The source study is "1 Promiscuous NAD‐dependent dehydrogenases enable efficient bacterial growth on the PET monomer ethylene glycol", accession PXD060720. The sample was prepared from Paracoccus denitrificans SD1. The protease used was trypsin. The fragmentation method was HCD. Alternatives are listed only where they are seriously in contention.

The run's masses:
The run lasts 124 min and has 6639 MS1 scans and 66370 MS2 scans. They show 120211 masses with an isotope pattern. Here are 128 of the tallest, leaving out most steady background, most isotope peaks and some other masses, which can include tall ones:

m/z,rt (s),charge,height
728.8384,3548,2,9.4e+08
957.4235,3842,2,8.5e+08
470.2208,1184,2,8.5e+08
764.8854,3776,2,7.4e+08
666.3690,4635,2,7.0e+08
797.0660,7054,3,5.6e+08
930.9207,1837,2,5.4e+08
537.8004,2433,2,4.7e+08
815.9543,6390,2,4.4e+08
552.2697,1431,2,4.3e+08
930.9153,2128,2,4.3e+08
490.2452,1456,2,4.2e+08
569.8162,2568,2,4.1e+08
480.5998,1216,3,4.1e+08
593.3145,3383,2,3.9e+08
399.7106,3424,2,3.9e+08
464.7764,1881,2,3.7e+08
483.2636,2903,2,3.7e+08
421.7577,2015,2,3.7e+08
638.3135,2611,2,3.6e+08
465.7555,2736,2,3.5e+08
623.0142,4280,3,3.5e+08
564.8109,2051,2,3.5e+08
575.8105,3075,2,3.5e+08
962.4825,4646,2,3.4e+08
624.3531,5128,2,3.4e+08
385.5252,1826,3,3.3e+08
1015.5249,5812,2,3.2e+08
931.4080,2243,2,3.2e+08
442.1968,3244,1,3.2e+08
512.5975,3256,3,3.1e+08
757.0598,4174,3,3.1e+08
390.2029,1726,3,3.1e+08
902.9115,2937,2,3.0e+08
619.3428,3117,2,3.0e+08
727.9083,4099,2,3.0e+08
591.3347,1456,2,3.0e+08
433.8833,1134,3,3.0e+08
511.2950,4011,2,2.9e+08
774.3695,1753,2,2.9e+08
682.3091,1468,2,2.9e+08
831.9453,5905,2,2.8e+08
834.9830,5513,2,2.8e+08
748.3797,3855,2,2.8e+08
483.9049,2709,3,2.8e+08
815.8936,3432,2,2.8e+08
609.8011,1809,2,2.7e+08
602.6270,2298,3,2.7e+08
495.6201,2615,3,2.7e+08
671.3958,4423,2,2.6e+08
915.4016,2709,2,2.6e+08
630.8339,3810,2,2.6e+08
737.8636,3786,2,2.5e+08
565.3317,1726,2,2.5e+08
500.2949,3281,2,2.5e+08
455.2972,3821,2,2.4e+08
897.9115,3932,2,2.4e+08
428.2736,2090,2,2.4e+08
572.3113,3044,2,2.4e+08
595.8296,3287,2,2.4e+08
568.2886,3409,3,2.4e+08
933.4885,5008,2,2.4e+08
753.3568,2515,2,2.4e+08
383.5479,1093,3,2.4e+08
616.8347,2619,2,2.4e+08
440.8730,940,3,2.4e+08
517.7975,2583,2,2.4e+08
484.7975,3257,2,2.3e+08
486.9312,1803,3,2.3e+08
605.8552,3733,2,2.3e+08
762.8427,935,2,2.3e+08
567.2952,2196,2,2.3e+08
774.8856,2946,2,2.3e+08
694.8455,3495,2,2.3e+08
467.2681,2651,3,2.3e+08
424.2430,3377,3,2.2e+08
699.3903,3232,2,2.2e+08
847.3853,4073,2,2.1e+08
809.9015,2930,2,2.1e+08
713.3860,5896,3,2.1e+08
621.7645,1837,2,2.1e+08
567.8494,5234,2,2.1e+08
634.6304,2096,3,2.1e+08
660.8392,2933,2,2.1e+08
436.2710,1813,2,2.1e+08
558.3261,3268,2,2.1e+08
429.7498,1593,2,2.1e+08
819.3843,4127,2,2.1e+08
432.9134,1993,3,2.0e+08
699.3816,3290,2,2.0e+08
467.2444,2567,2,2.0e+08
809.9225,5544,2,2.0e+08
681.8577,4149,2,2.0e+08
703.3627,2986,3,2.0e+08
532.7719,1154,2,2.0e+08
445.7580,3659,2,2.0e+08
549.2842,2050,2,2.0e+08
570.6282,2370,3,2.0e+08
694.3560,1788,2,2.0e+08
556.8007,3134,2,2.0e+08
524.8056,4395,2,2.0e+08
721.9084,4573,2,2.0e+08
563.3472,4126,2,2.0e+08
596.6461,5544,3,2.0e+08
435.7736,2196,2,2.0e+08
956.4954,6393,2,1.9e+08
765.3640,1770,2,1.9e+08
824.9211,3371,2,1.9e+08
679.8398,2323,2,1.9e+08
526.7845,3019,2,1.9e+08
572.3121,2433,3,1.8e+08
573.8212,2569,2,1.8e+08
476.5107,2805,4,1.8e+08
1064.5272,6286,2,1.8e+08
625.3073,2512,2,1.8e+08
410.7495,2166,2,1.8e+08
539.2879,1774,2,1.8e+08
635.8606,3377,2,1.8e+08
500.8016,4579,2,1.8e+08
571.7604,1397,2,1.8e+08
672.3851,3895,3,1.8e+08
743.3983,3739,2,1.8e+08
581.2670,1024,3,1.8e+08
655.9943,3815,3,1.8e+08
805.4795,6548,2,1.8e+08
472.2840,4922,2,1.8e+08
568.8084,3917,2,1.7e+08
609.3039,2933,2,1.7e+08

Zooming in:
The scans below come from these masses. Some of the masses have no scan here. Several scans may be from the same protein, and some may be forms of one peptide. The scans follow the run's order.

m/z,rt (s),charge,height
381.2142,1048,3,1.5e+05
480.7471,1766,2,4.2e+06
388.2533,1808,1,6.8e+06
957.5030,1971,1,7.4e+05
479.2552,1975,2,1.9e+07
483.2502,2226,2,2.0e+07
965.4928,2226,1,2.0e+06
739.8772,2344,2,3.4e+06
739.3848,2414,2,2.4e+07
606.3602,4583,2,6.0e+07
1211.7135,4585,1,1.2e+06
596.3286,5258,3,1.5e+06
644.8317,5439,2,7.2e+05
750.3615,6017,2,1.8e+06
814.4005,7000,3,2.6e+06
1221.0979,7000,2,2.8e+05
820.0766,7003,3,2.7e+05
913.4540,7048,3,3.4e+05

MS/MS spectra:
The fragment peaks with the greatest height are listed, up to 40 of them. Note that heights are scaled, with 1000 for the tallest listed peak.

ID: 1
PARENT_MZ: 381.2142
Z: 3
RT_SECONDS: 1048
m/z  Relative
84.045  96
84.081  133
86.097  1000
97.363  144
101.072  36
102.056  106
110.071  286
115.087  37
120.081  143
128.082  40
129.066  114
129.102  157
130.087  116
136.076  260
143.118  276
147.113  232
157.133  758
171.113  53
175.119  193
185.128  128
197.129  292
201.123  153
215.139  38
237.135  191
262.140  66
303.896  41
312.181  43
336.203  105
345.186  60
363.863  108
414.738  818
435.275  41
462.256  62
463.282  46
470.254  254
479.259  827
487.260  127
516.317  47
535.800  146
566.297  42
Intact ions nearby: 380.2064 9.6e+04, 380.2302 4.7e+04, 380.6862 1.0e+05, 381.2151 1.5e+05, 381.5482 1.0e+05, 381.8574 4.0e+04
Proposed sequence: VHVVASSSIDK (high)
Fragment assignments: imm(K-NH3) (84.08) | imm(L/I) (86.10) | imm(H) (110.07) | y1-H2O (129.10) | y1-NH3 (130.09) | y1 (147.11) | b2 (237.14) | y2 (262.14) | b3 (336.20) | b4 (435.28) | y4 (462.26)

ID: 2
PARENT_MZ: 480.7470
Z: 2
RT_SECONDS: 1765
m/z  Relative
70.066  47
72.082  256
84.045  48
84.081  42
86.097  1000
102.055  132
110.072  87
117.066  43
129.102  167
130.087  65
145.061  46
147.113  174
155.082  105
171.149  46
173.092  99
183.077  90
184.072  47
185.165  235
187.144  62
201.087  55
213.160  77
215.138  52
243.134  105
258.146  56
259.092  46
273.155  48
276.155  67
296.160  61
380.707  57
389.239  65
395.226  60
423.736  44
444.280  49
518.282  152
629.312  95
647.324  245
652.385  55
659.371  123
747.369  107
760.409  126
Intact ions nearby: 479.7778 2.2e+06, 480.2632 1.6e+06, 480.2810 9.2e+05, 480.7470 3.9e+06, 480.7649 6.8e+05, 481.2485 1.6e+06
Proposed sequence: EALEELEK (very high)
Fragment assignments: imm(E-H2O) (84.05) | imm(K-NH3) (84.08) | imm(L/I) (86.10) | a1 (102.06) | y1-H2O (129.10) | y1-NH3 (130.09) | y1 (147.11) | a2 (173.09) | b2-H2O (183.08) | b2 (201.09) | int LE-CO (215.14) | int LE (243.13) | y2-H2O (258.15) | int EE (259.09) | y2 (276.16) | b3-H2O (296.16) | y6^2 (380.71) | y3 (389.24) | y4 (518.28) | y5-H2O (629.31) | y5 (647.32) | y6 (760.41)

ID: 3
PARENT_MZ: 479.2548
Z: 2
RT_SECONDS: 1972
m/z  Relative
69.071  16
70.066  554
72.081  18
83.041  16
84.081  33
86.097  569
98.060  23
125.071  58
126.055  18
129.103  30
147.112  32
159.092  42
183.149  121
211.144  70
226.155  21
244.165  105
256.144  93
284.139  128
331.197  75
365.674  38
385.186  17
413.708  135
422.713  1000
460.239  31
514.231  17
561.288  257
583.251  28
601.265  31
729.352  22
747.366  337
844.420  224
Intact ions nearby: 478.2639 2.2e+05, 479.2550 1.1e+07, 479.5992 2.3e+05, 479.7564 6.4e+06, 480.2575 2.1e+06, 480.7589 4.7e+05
Proposed sequence: IPWTESPK (very high)
Fragment assignments: imm(P) (70.07) | imm(K-NH3) (84.08) | imm(L/I) (86.10) | y1-H2O (129.10) | y1 (147.11) | imm(W) (159.09) | a2 (183.15) | b2 (211.14) | y2-H2O (226.16) | y2 (244.17) | int PW-CO (256.14) | int PW (284.14) | y3 (331.20) | y6-NH3^2 (365.67) | int PWT (385.19) | y7-H2O^2 (413.71) | y7^2 (422.71) | y4 (460.24) | int PWTE (514.23) | y5 (561.29) | int PWTES (601.27) | y6-H2O (729.35) | y6 (747.37) | y7 (844.42)

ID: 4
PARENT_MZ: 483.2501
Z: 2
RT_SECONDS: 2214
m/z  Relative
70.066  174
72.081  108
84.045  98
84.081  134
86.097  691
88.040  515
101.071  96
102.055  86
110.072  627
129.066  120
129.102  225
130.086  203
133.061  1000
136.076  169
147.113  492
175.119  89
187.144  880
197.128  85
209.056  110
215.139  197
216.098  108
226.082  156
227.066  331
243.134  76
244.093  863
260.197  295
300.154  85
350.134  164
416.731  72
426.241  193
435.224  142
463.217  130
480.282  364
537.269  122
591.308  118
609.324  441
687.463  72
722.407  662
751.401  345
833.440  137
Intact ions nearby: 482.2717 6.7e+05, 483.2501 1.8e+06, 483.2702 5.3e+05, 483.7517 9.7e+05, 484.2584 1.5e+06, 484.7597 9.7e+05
Proposed sequence: DQLEGYIK (very high)
Fragment assignments: imm(E-H2O) (84.05) | imm(K-NH3) (84.08) | imm(L/I) (86.10) | a1 (88.04) | imm(Q) (101.07) | imm(E) (102.06) | y1-H2O (129.10) | y1-NH3 (130.09) | imm(Y) (136.08) | y1 (147.11) | int LE-CO (215.14) | a2 (216.10) | b2-H2O (226.08) | b2-NH3 (227.07) | int LE (243.13) | b2 (244.09) | y2 (260.20) | int LEG (300.15) | int EGY (350.13) | y7-H2O^2 (416.73) | int LEGY (463.22) | y4 (480.28) | y5-H2O (591.31) | y5 (609.32) | y6 (722.41) | y7-NH3 (833.44)

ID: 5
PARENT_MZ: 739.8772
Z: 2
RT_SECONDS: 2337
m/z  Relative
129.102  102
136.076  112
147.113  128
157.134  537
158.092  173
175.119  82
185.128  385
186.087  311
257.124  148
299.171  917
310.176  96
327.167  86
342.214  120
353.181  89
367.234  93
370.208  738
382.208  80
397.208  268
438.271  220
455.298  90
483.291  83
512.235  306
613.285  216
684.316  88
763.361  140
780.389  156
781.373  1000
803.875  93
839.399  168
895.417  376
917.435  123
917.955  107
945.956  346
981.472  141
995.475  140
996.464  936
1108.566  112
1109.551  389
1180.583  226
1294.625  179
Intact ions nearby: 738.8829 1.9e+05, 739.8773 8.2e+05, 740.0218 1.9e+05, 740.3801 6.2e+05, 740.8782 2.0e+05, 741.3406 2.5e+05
Proposed sequence: ALNALTNPATN[Deamidated]SYK (very high)
Fragment assignments: y1-H2O (129.10) | imm(Y) (136.08) | y1 (147.11) | a2 (157.13) | int NA-CO (158.09) | b2 (185.13) | int NA (186.09) | b3 (299.17) | y2 (310.18) | a4 (342.21) | b4-NH3 (353.18) | b4 (370.21) | y3 (397.21) | a5 (455.30) | b5 (483.29) | y4 (512.24) | y5 (613.29) | y6 (684.32) | y7-H2O (763.36) | y7 (781.37) | y8 (895.42) | y9 (996.46) | y10 (1109.55) | y11 (1180.58) | y12 (1294.63)

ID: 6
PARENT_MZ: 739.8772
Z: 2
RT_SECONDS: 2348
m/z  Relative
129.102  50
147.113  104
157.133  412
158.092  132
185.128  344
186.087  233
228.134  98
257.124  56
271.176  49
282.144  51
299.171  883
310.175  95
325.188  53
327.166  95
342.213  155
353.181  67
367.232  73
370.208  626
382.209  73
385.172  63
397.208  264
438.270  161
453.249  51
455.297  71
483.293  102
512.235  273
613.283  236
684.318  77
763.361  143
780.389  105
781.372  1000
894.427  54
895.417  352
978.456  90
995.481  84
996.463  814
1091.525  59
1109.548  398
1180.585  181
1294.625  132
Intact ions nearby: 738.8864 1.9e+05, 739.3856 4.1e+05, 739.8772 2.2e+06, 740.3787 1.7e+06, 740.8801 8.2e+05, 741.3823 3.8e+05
The same precursor as scan 5 and at about the same time. Shared peaks include scan 5's y5, y6, y7, y8, y9, y10, y11 and y12.
Proposed sequence: ALNALTNPATN[Deamidated]SYK (very high)
Fragment assignments: y1-H2O (129.10) | y1 (147.11) | a2 (157.13) | int NA-CO (158.09) | b2 (185.13) | int NA (186.09) | int LN (228.13) | a3 (271.18) | b3-NH3 (282.14) | b3 (299.17) | y2 (310.18) | a4 (342.21) | b4-NH3 (353.18) | b4 (370.21) | int PATN[Deamidated] (385.17) | y3 (397.21) | a5 (455.30) | b5 (483.29) | y4 (512.24) | y5 (613.28) | y6 (684.32) | y7-H2O (763.36) | y7 (781.37) | y8 (895.42) | y9-H2O (978.46) | y9 (996.46) | y10 (1109.55) | y11 (1180.59) | y12 (1294.63)

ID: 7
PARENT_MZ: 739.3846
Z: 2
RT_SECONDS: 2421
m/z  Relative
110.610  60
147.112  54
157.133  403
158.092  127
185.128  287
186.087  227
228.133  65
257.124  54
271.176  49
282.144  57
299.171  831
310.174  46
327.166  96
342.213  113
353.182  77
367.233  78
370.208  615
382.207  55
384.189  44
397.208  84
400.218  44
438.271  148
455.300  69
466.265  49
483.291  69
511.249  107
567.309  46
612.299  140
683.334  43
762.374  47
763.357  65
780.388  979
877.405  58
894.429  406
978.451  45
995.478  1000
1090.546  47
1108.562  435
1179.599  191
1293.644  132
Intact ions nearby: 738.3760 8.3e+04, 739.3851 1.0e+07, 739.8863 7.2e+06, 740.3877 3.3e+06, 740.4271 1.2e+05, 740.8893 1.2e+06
Compared with scan 5, this peptide measures about 0.99 Da lighter. The peaks in common include that scan's b2, b3, b4, b5, y1, y2 and y3. Shifted by that mass: scan 5's y4 to 511.25, y5 to 612.30, y6 to 683.33, y7 to 780.39, y8 to 894.43.
Proposed sequence: ALNALTNPATNSYK (very high)
Fragment assignments: y1 (147.11) | a2 (157.13) | int NA-CO (158.09) | b2 (185.13) | int NA (186.09) | int LN (228.13) | a3 (271.18) | b3-NH3 (282.14) | b3 (299.17) | y2 (310.17) | a4 (342.21) | b4-NH3 (353.18) | b4 (370.21) | int TNPA (384.19) | y3 (397.21) | int NALT (400.22) | a5 (455.30) | b5-NH3 (466.27) | b5 (483.29) | y4 (511.25) | b6-NH3 (567.31) | y5 (612.30) | y6 (683.33) | y7-H2O (762.37) | y7-NH3 (763.36) | y7 (780.39) | y8-NH3 (877.41) | y8 (894.43) | y9-NH3 (978.45) | y9 (995.48) | y10-H2O (1090.55) | y10 (1108.56) | y11 (1179.60) | y12 (1293.64)

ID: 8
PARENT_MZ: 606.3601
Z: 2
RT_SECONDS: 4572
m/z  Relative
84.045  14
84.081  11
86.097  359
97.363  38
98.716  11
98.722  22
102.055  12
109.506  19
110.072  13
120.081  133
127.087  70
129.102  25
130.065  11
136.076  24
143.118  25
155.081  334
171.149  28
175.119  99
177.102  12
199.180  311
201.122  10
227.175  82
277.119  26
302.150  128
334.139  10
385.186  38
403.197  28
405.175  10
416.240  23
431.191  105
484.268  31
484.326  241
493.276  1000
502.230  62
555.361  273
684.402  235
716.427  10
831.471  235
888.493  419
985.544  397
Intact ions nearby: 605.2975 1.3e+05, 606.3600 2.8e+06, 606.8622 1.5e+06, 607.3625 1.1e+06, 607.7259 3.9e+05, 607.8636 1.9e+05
Proposed sequence: LIPGFEAPVLR (very high)
Fragment assignments: imm(E-H2O) (84.05) | imm(L/I) (86.10) | imm(E) (102.06) | imm(F) (120.08) | int PG-CO (127.09) | int PG (155.08) | y1 (175.12) | a2 (199.18) | b2 (227.18) | int FE (277.12) | int PGF (302.15) | int GFE (334.14) | int GFEA (405.18) | y7^2 (416.24) | int PGFE (431.19) | y9-H2O^2 (484.27) | y4 (484.33) | y9^2 (493.28) | int PGFEA (502.23) | y5 (555.36) | y6 (684.40) | y7 (831.47) | y8 (888.49) | y9 (985.54)

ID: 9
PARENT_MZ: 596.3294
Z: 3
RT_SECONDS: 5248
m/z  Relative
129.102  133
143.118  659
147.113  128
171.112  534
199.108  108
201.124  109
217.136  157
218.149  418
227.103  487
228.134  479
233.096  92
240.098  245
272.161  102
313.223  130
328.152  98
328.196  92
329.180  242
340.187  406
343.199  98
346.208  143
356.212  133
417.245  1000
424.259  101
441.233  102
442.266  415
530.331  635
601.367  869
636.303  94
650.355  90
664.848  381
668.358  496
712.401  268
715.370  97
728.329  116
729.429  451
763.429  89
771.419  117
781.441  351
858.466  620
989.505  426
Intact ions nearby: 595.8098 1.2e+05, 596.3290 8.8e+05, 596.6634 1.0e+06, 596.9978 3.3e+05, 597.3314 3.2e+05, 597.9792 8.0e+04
Proposed sequence: unknown

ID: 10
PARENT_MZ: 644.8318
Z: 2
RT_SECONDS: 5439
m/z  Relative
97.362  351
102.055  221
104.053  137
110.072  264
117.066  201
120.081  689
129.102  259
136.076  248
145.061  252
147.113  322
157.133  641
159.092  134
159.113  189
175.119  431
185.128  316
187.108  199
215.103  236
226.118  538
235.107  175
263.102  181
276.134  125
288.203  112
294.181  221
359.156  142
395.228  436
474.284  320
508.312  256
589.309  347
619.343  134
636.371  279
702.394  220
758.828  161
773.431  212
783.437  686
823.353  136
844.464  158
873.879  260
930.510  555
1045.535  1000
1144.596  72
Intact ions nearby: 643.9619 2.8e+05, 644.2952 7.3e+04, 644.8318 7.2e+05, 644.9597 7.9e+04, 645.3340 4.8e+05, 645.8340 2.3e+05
Proposed sequence: GSVDFFQLTFK (very high)
Fragment assignments: a2 (117.07) | imm(F) (120.08) | y1-H2O (129.10) | b2 (145.06) | y1 (147.11) | int SV-CO (159.11) | int SV (187.11) | int VD (215.10) | b3-H2O (226.12) | int DF-CO (235.11) | int DF (263.10) | int FQ (276.13) | y2 (294.18) | b4 (359.16) | y3 (395.23) | y4 (508.31) | y5-NH3 (619.34) | y5 (636.37) | y6 (783.44) | y7 (930.51) | y8 (1045.54) | y9 (1144.60)

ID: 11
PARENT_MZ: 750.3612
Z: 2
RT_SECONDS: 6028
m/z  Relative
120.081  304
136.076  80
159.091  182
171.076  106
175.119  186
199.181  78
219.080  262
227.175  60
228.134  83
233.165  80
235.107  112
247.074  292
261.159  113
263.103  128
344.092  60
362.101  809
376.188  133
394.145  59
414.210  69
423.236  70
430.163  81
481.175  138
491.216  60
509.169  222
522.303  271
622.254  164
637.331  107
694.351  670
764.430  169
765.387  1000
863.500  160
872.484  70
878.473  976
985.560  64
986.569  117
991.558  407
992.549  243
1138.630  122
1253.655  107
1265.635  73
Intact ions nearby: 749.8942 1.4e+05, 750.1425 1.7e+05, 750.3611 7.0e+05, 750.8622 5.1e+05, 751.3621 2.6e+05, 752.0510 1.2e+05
Proposed sequence: DMDFLLAGDVFTR (very high)
Fragment assignments: imm(F) (120.08) | y1 (175.12) | int LL-CO (199.18) | a2 (219.08) | int LL (227.18) | int FL-CO (233.17) | int DF-CO (235.11) | b2 (247.07) | int FL (261.16) | int DF (263.10) | b3-H2O (344.09) | b3 (362.10) | int DFL (376.19) | int MDF (394.15) | y3 (423.24) | a4 (481.18) | b4 (509.17) | y4 (522.30) | b5 (622.25) | y5 (637.33) | y6 (694.35) | y7 (765.39) | y8 (878.47) | y9 (991.56) | y10 (1138.63) | y11 (1253.66)

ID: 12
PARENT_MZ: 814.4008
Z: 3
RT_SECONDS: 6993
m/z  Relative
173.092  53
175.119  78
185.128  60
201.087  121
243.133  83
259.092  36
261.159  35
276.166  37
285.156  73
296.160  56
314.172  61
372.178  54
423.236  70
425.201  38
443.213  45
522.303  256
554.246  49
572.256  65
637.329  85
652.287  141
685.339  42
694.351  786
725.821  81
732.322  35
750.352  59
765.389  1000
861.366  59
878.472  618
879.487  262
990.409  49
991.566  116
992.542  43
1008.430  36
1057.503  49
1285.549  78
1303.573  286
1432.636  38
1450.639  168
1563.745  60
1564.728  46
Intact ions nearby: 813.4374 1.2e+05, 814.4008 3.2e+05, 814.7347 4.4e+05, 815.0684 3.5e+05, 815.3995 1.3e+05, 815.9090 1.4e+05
Against scan 11, this peptide measures about 941.47 Da heavier. Shared peaks include scan 11's y1, y3, y4, y5, y6, y7 and y8. Shifted by that mass: scan 11's b3 to 1303.57 (b11 here), b4 to 1450.64 (b12 here).
Proposed sequence: EALEELEKDMDFLLAGDVFTR (very high)
Fragment assignments: a2 (173.09) | y1 (175.12) | int AL (185.13) | b2 (201.09) | int LE (243.13) | int EE (259.09) | int FL (261.16) | y2 (276.17) | b3-H2O (296.16) | b3 (314.17) | int LEE (372.18) | y3 (423.24) | b4-H2O (425.20) | b4 (443.21) | y4 (522.30) | b5-H2O (554.25) | b5 (572.26) | y5 (637.33) | b11^2 (652.29) | b6 (685.34) | y6 (694.35) | b12^2 (725.82) | y7 (765.39) | y8 (878.47) | b9 (1057.50) | b11-H2O (1285.55) | b11 (1303.57) | b12-H2O (1432.64) | b12 (1450.64)

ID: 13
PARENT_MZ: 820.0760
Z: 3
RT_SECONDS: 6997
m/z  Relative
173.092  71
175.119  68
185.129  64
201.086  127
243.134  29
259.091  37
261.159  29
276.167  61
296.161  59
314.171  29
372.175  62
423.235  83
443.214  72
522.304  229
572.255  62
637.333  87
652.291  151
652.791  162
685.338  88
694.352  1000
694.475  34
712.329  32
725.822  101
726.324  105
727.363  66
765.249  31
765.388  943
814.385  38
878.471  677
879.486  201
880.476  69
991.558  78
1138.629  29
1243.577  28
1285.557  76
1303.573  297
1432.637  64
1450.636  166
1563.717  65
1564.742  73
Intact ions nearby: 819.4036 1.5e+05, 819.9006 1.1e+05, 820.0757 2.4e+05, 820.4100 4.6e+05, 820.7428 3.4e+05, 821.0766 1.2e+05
Proposed sequence: EALEELEKDM[Oxidation]DFLLAGDVFTR via the M+1 peak (high)
Fragment assignments: a2 (173.09) | y1 (175.12) | int AL (185.13) | b2 (201.09) | int LE (243.13) | int EE (259.09) | int FL (261.16) | y2 (276.17) | b3-H2O (296.16) | b3 (314.17) | int LEE (372.18) | y3 (423.24) | b4 (443.21) | y4 (522.30) | b5 (572.26) | y5 (637.33) | b6 (685.34) | y6 (694.35) | y7 (765.39) | b7 (814.39) | y8 (878.47) | y9 (991.56) | y10 (1138.63)

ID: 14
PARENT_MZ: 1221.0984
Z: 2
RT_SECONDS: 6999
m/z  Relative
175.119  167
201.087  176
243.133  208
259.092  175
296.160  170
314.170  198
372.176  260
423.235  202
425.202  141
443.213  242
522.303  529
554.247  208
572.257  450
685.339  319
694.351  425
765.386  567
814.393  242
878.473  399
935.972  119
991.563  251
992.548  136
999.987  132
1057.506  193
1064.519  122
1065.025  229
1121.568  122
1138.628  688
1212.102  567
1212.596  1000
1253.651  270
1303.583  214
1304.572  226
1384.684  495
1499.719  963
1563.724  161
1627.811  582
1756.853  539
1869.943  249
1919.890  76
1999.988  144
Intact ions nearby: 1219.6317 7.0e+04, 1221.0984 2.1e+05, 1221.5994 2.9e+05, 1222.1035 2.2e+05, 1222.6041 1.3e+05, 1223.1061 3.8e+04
The same neutral mass as scan 12, in a different charge state and at about the same time. Shared peaks include scan 12's b9, b11, y1, y3, y4, y6, y7 and y8.
Proposed sequence: EALEELEKDMDFLLAGDVFTR (very high)
Fragment assignments: y1 (175.12) | b2 (201.09) | int LE (243.13) | int EE (259.09) | b3-H2O (296.16) | b3 (314.17) | int LEE (372.18) | y3 (423.24) | b4-H2O (425.20) | b4 (443.21) | y4 (522.30) | b5-H2O (554.25) | b5 (572.26) | b6 (685.34) | y6 (694.35) | y7 (765.39) | y8 (878.47) | y9 (991.56) | y17^2 (999.99) | b9 (1057.51) | y18^2 (1064.52) | y18^2+i (1065.03) | y10 (1138.63) | p-H2O^2 (1212.10) | p-NH3^2 (1212.60) | y11 (1253.65) | b11 (1303.58) | y12 (1384.68) | y13 (1499.72) | b13 (1563.72) | y14 (1627.81) | y15 (1756.85) | y16 (1869.94) | b17 (1919.89)

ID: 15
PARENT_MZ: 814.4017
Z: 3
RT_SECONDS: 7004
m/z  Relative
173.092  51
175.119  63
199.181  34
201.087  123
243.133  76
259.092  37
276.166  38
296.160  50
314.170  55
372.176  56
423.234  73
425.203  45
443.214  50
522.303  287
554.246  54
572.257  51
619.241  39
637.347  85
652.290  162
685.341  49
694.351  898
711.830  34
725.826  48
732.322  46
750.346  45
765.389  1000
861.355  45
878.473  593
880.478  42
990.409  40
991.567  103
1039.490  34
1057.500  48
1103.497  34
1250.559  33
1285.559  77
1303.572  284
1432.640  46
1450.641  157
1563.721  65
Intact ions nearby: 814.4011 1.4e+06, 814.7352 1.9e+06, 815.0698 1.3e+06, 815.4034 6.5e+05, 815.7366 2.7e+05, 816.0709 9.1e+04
The same neutral mass as scan 14, in a different charge state and at about the same time. Shared peaks include that scan's b11, b13, y1, y3, y4, y6, y7 and y8.
Proposed sequence: EALEELEKDMDFLLAGDVFTR (very high)
Fragment assignments: a2 (173.09) | y1 (175.12) | b2 (201.09) | int LE (243.13) | int EE (259.09) | y2 (276.17) | b3-H2O (296.16) | b3 (314.17) | int LEE (372.18) | y3 (423.23) | b4-H2O (425.20) | b4 (443.21) | y4 (522.30) | b5-H2O (554.25) | b5 (572.26) | b11^2 (652.29) | b6 (685.34) | y6 (694.35) | b12^2 (725.83) | y7 (765.39) | y8 (878.47) | b9-H2O (1039.49) | b9 (1057.50) | b11-H2O (1285.56) | b11 (1303.57) | b12-H2O (1432.64) | b12 (1450.64) | b13 (1563.72)

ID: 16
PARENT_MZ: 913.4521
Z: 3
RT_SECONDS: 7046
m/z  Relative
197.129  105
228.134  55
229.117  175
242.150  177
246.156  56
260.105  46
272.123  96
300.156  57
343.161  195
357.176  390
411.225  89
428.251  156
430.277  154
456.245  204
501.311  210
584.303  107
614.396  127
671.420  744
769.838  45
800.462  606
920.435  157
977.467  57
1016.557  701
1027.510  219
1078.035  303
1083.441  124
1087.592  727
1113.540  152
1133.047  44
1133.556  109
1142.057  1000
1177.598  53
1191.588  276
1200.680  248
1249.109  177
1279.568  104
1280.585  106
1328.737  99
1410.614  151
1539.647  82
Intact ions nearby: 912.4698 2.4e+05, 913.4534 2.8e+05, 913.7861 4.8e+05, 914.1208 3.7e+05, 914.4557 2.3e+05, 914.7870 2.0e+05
Proposed sequence: unassigned

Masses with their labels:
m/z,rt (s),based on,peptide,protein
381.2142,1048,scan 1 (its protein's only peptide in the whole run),VHVVASSSIDK,Short-chain dehydrogenase/reductase SDR (A1AZ97) (rests on one peptide)
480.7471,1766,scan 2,EALEELEK,Glutamine synthetase (A1BAI2)
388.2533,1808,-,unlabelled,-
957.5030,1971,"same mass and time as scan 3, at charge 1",IPWTESPK,Glutamine synthetase (A1BAI2)
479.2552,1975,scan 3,IPWTESPK,Glutamine synthetase (A1BAI2)
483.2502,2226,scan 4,DQLEGYIK,Glutamine synthetase (A1BAI2)
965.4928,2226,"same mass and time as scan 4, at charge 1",DQLEGYIK,Glutamine synthetase (A1BAI2)
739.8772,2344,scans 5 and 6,ALNALTNPATN[Deamidated]SYK,Glutamine synthetase (A1BAI2)
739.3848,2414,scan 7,ALNALTNPATNSYK,Glutamine synthetase (A1BAI2)
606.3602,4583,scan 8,LIPGFEAPVLR,Glutamine synthetase (A1BAI2)
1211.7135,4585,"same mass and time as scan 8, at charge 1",LIPGFEAPVLR,Glutamine synthetase (A1BAI2)
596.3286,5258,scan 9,unlabelled,-
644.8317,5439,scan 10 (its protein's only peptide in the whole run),GSVDFFQLTFK,"Alcohol dehydrogenase, zinc-binding domain protein (A1BBZ6) (rests on one peptide)"
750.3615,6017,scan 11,DMDFLLAGDVFTR,Glutamine synthetase (A1BAI2)
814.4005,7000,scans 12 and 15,EALEELEKDMDFLLAGDVFTR,Glutamine synthetase (A1BAI2)
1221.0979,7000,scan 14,EALEELEKDMDFLLAGDVFTR,Glutamine synthetase (A1BAI2)
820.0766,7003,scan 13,EALEELEKDM[Oxidation]DFLLAGDVFTR via the M+1 peak,Glutamine synthetase (A1BAI2)
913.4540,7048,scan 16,unlabelled,-

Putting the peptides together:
- Scans 2, 3, 4, 5, 6, 7, 8, 11, 12, 13, 14 and 15: 7 peptides of Glutamine synthetase (Pden_4462, A1BAI2). These scans cover residues 307-320, 322-332, 345-352 and 416-444 of its 468 residues.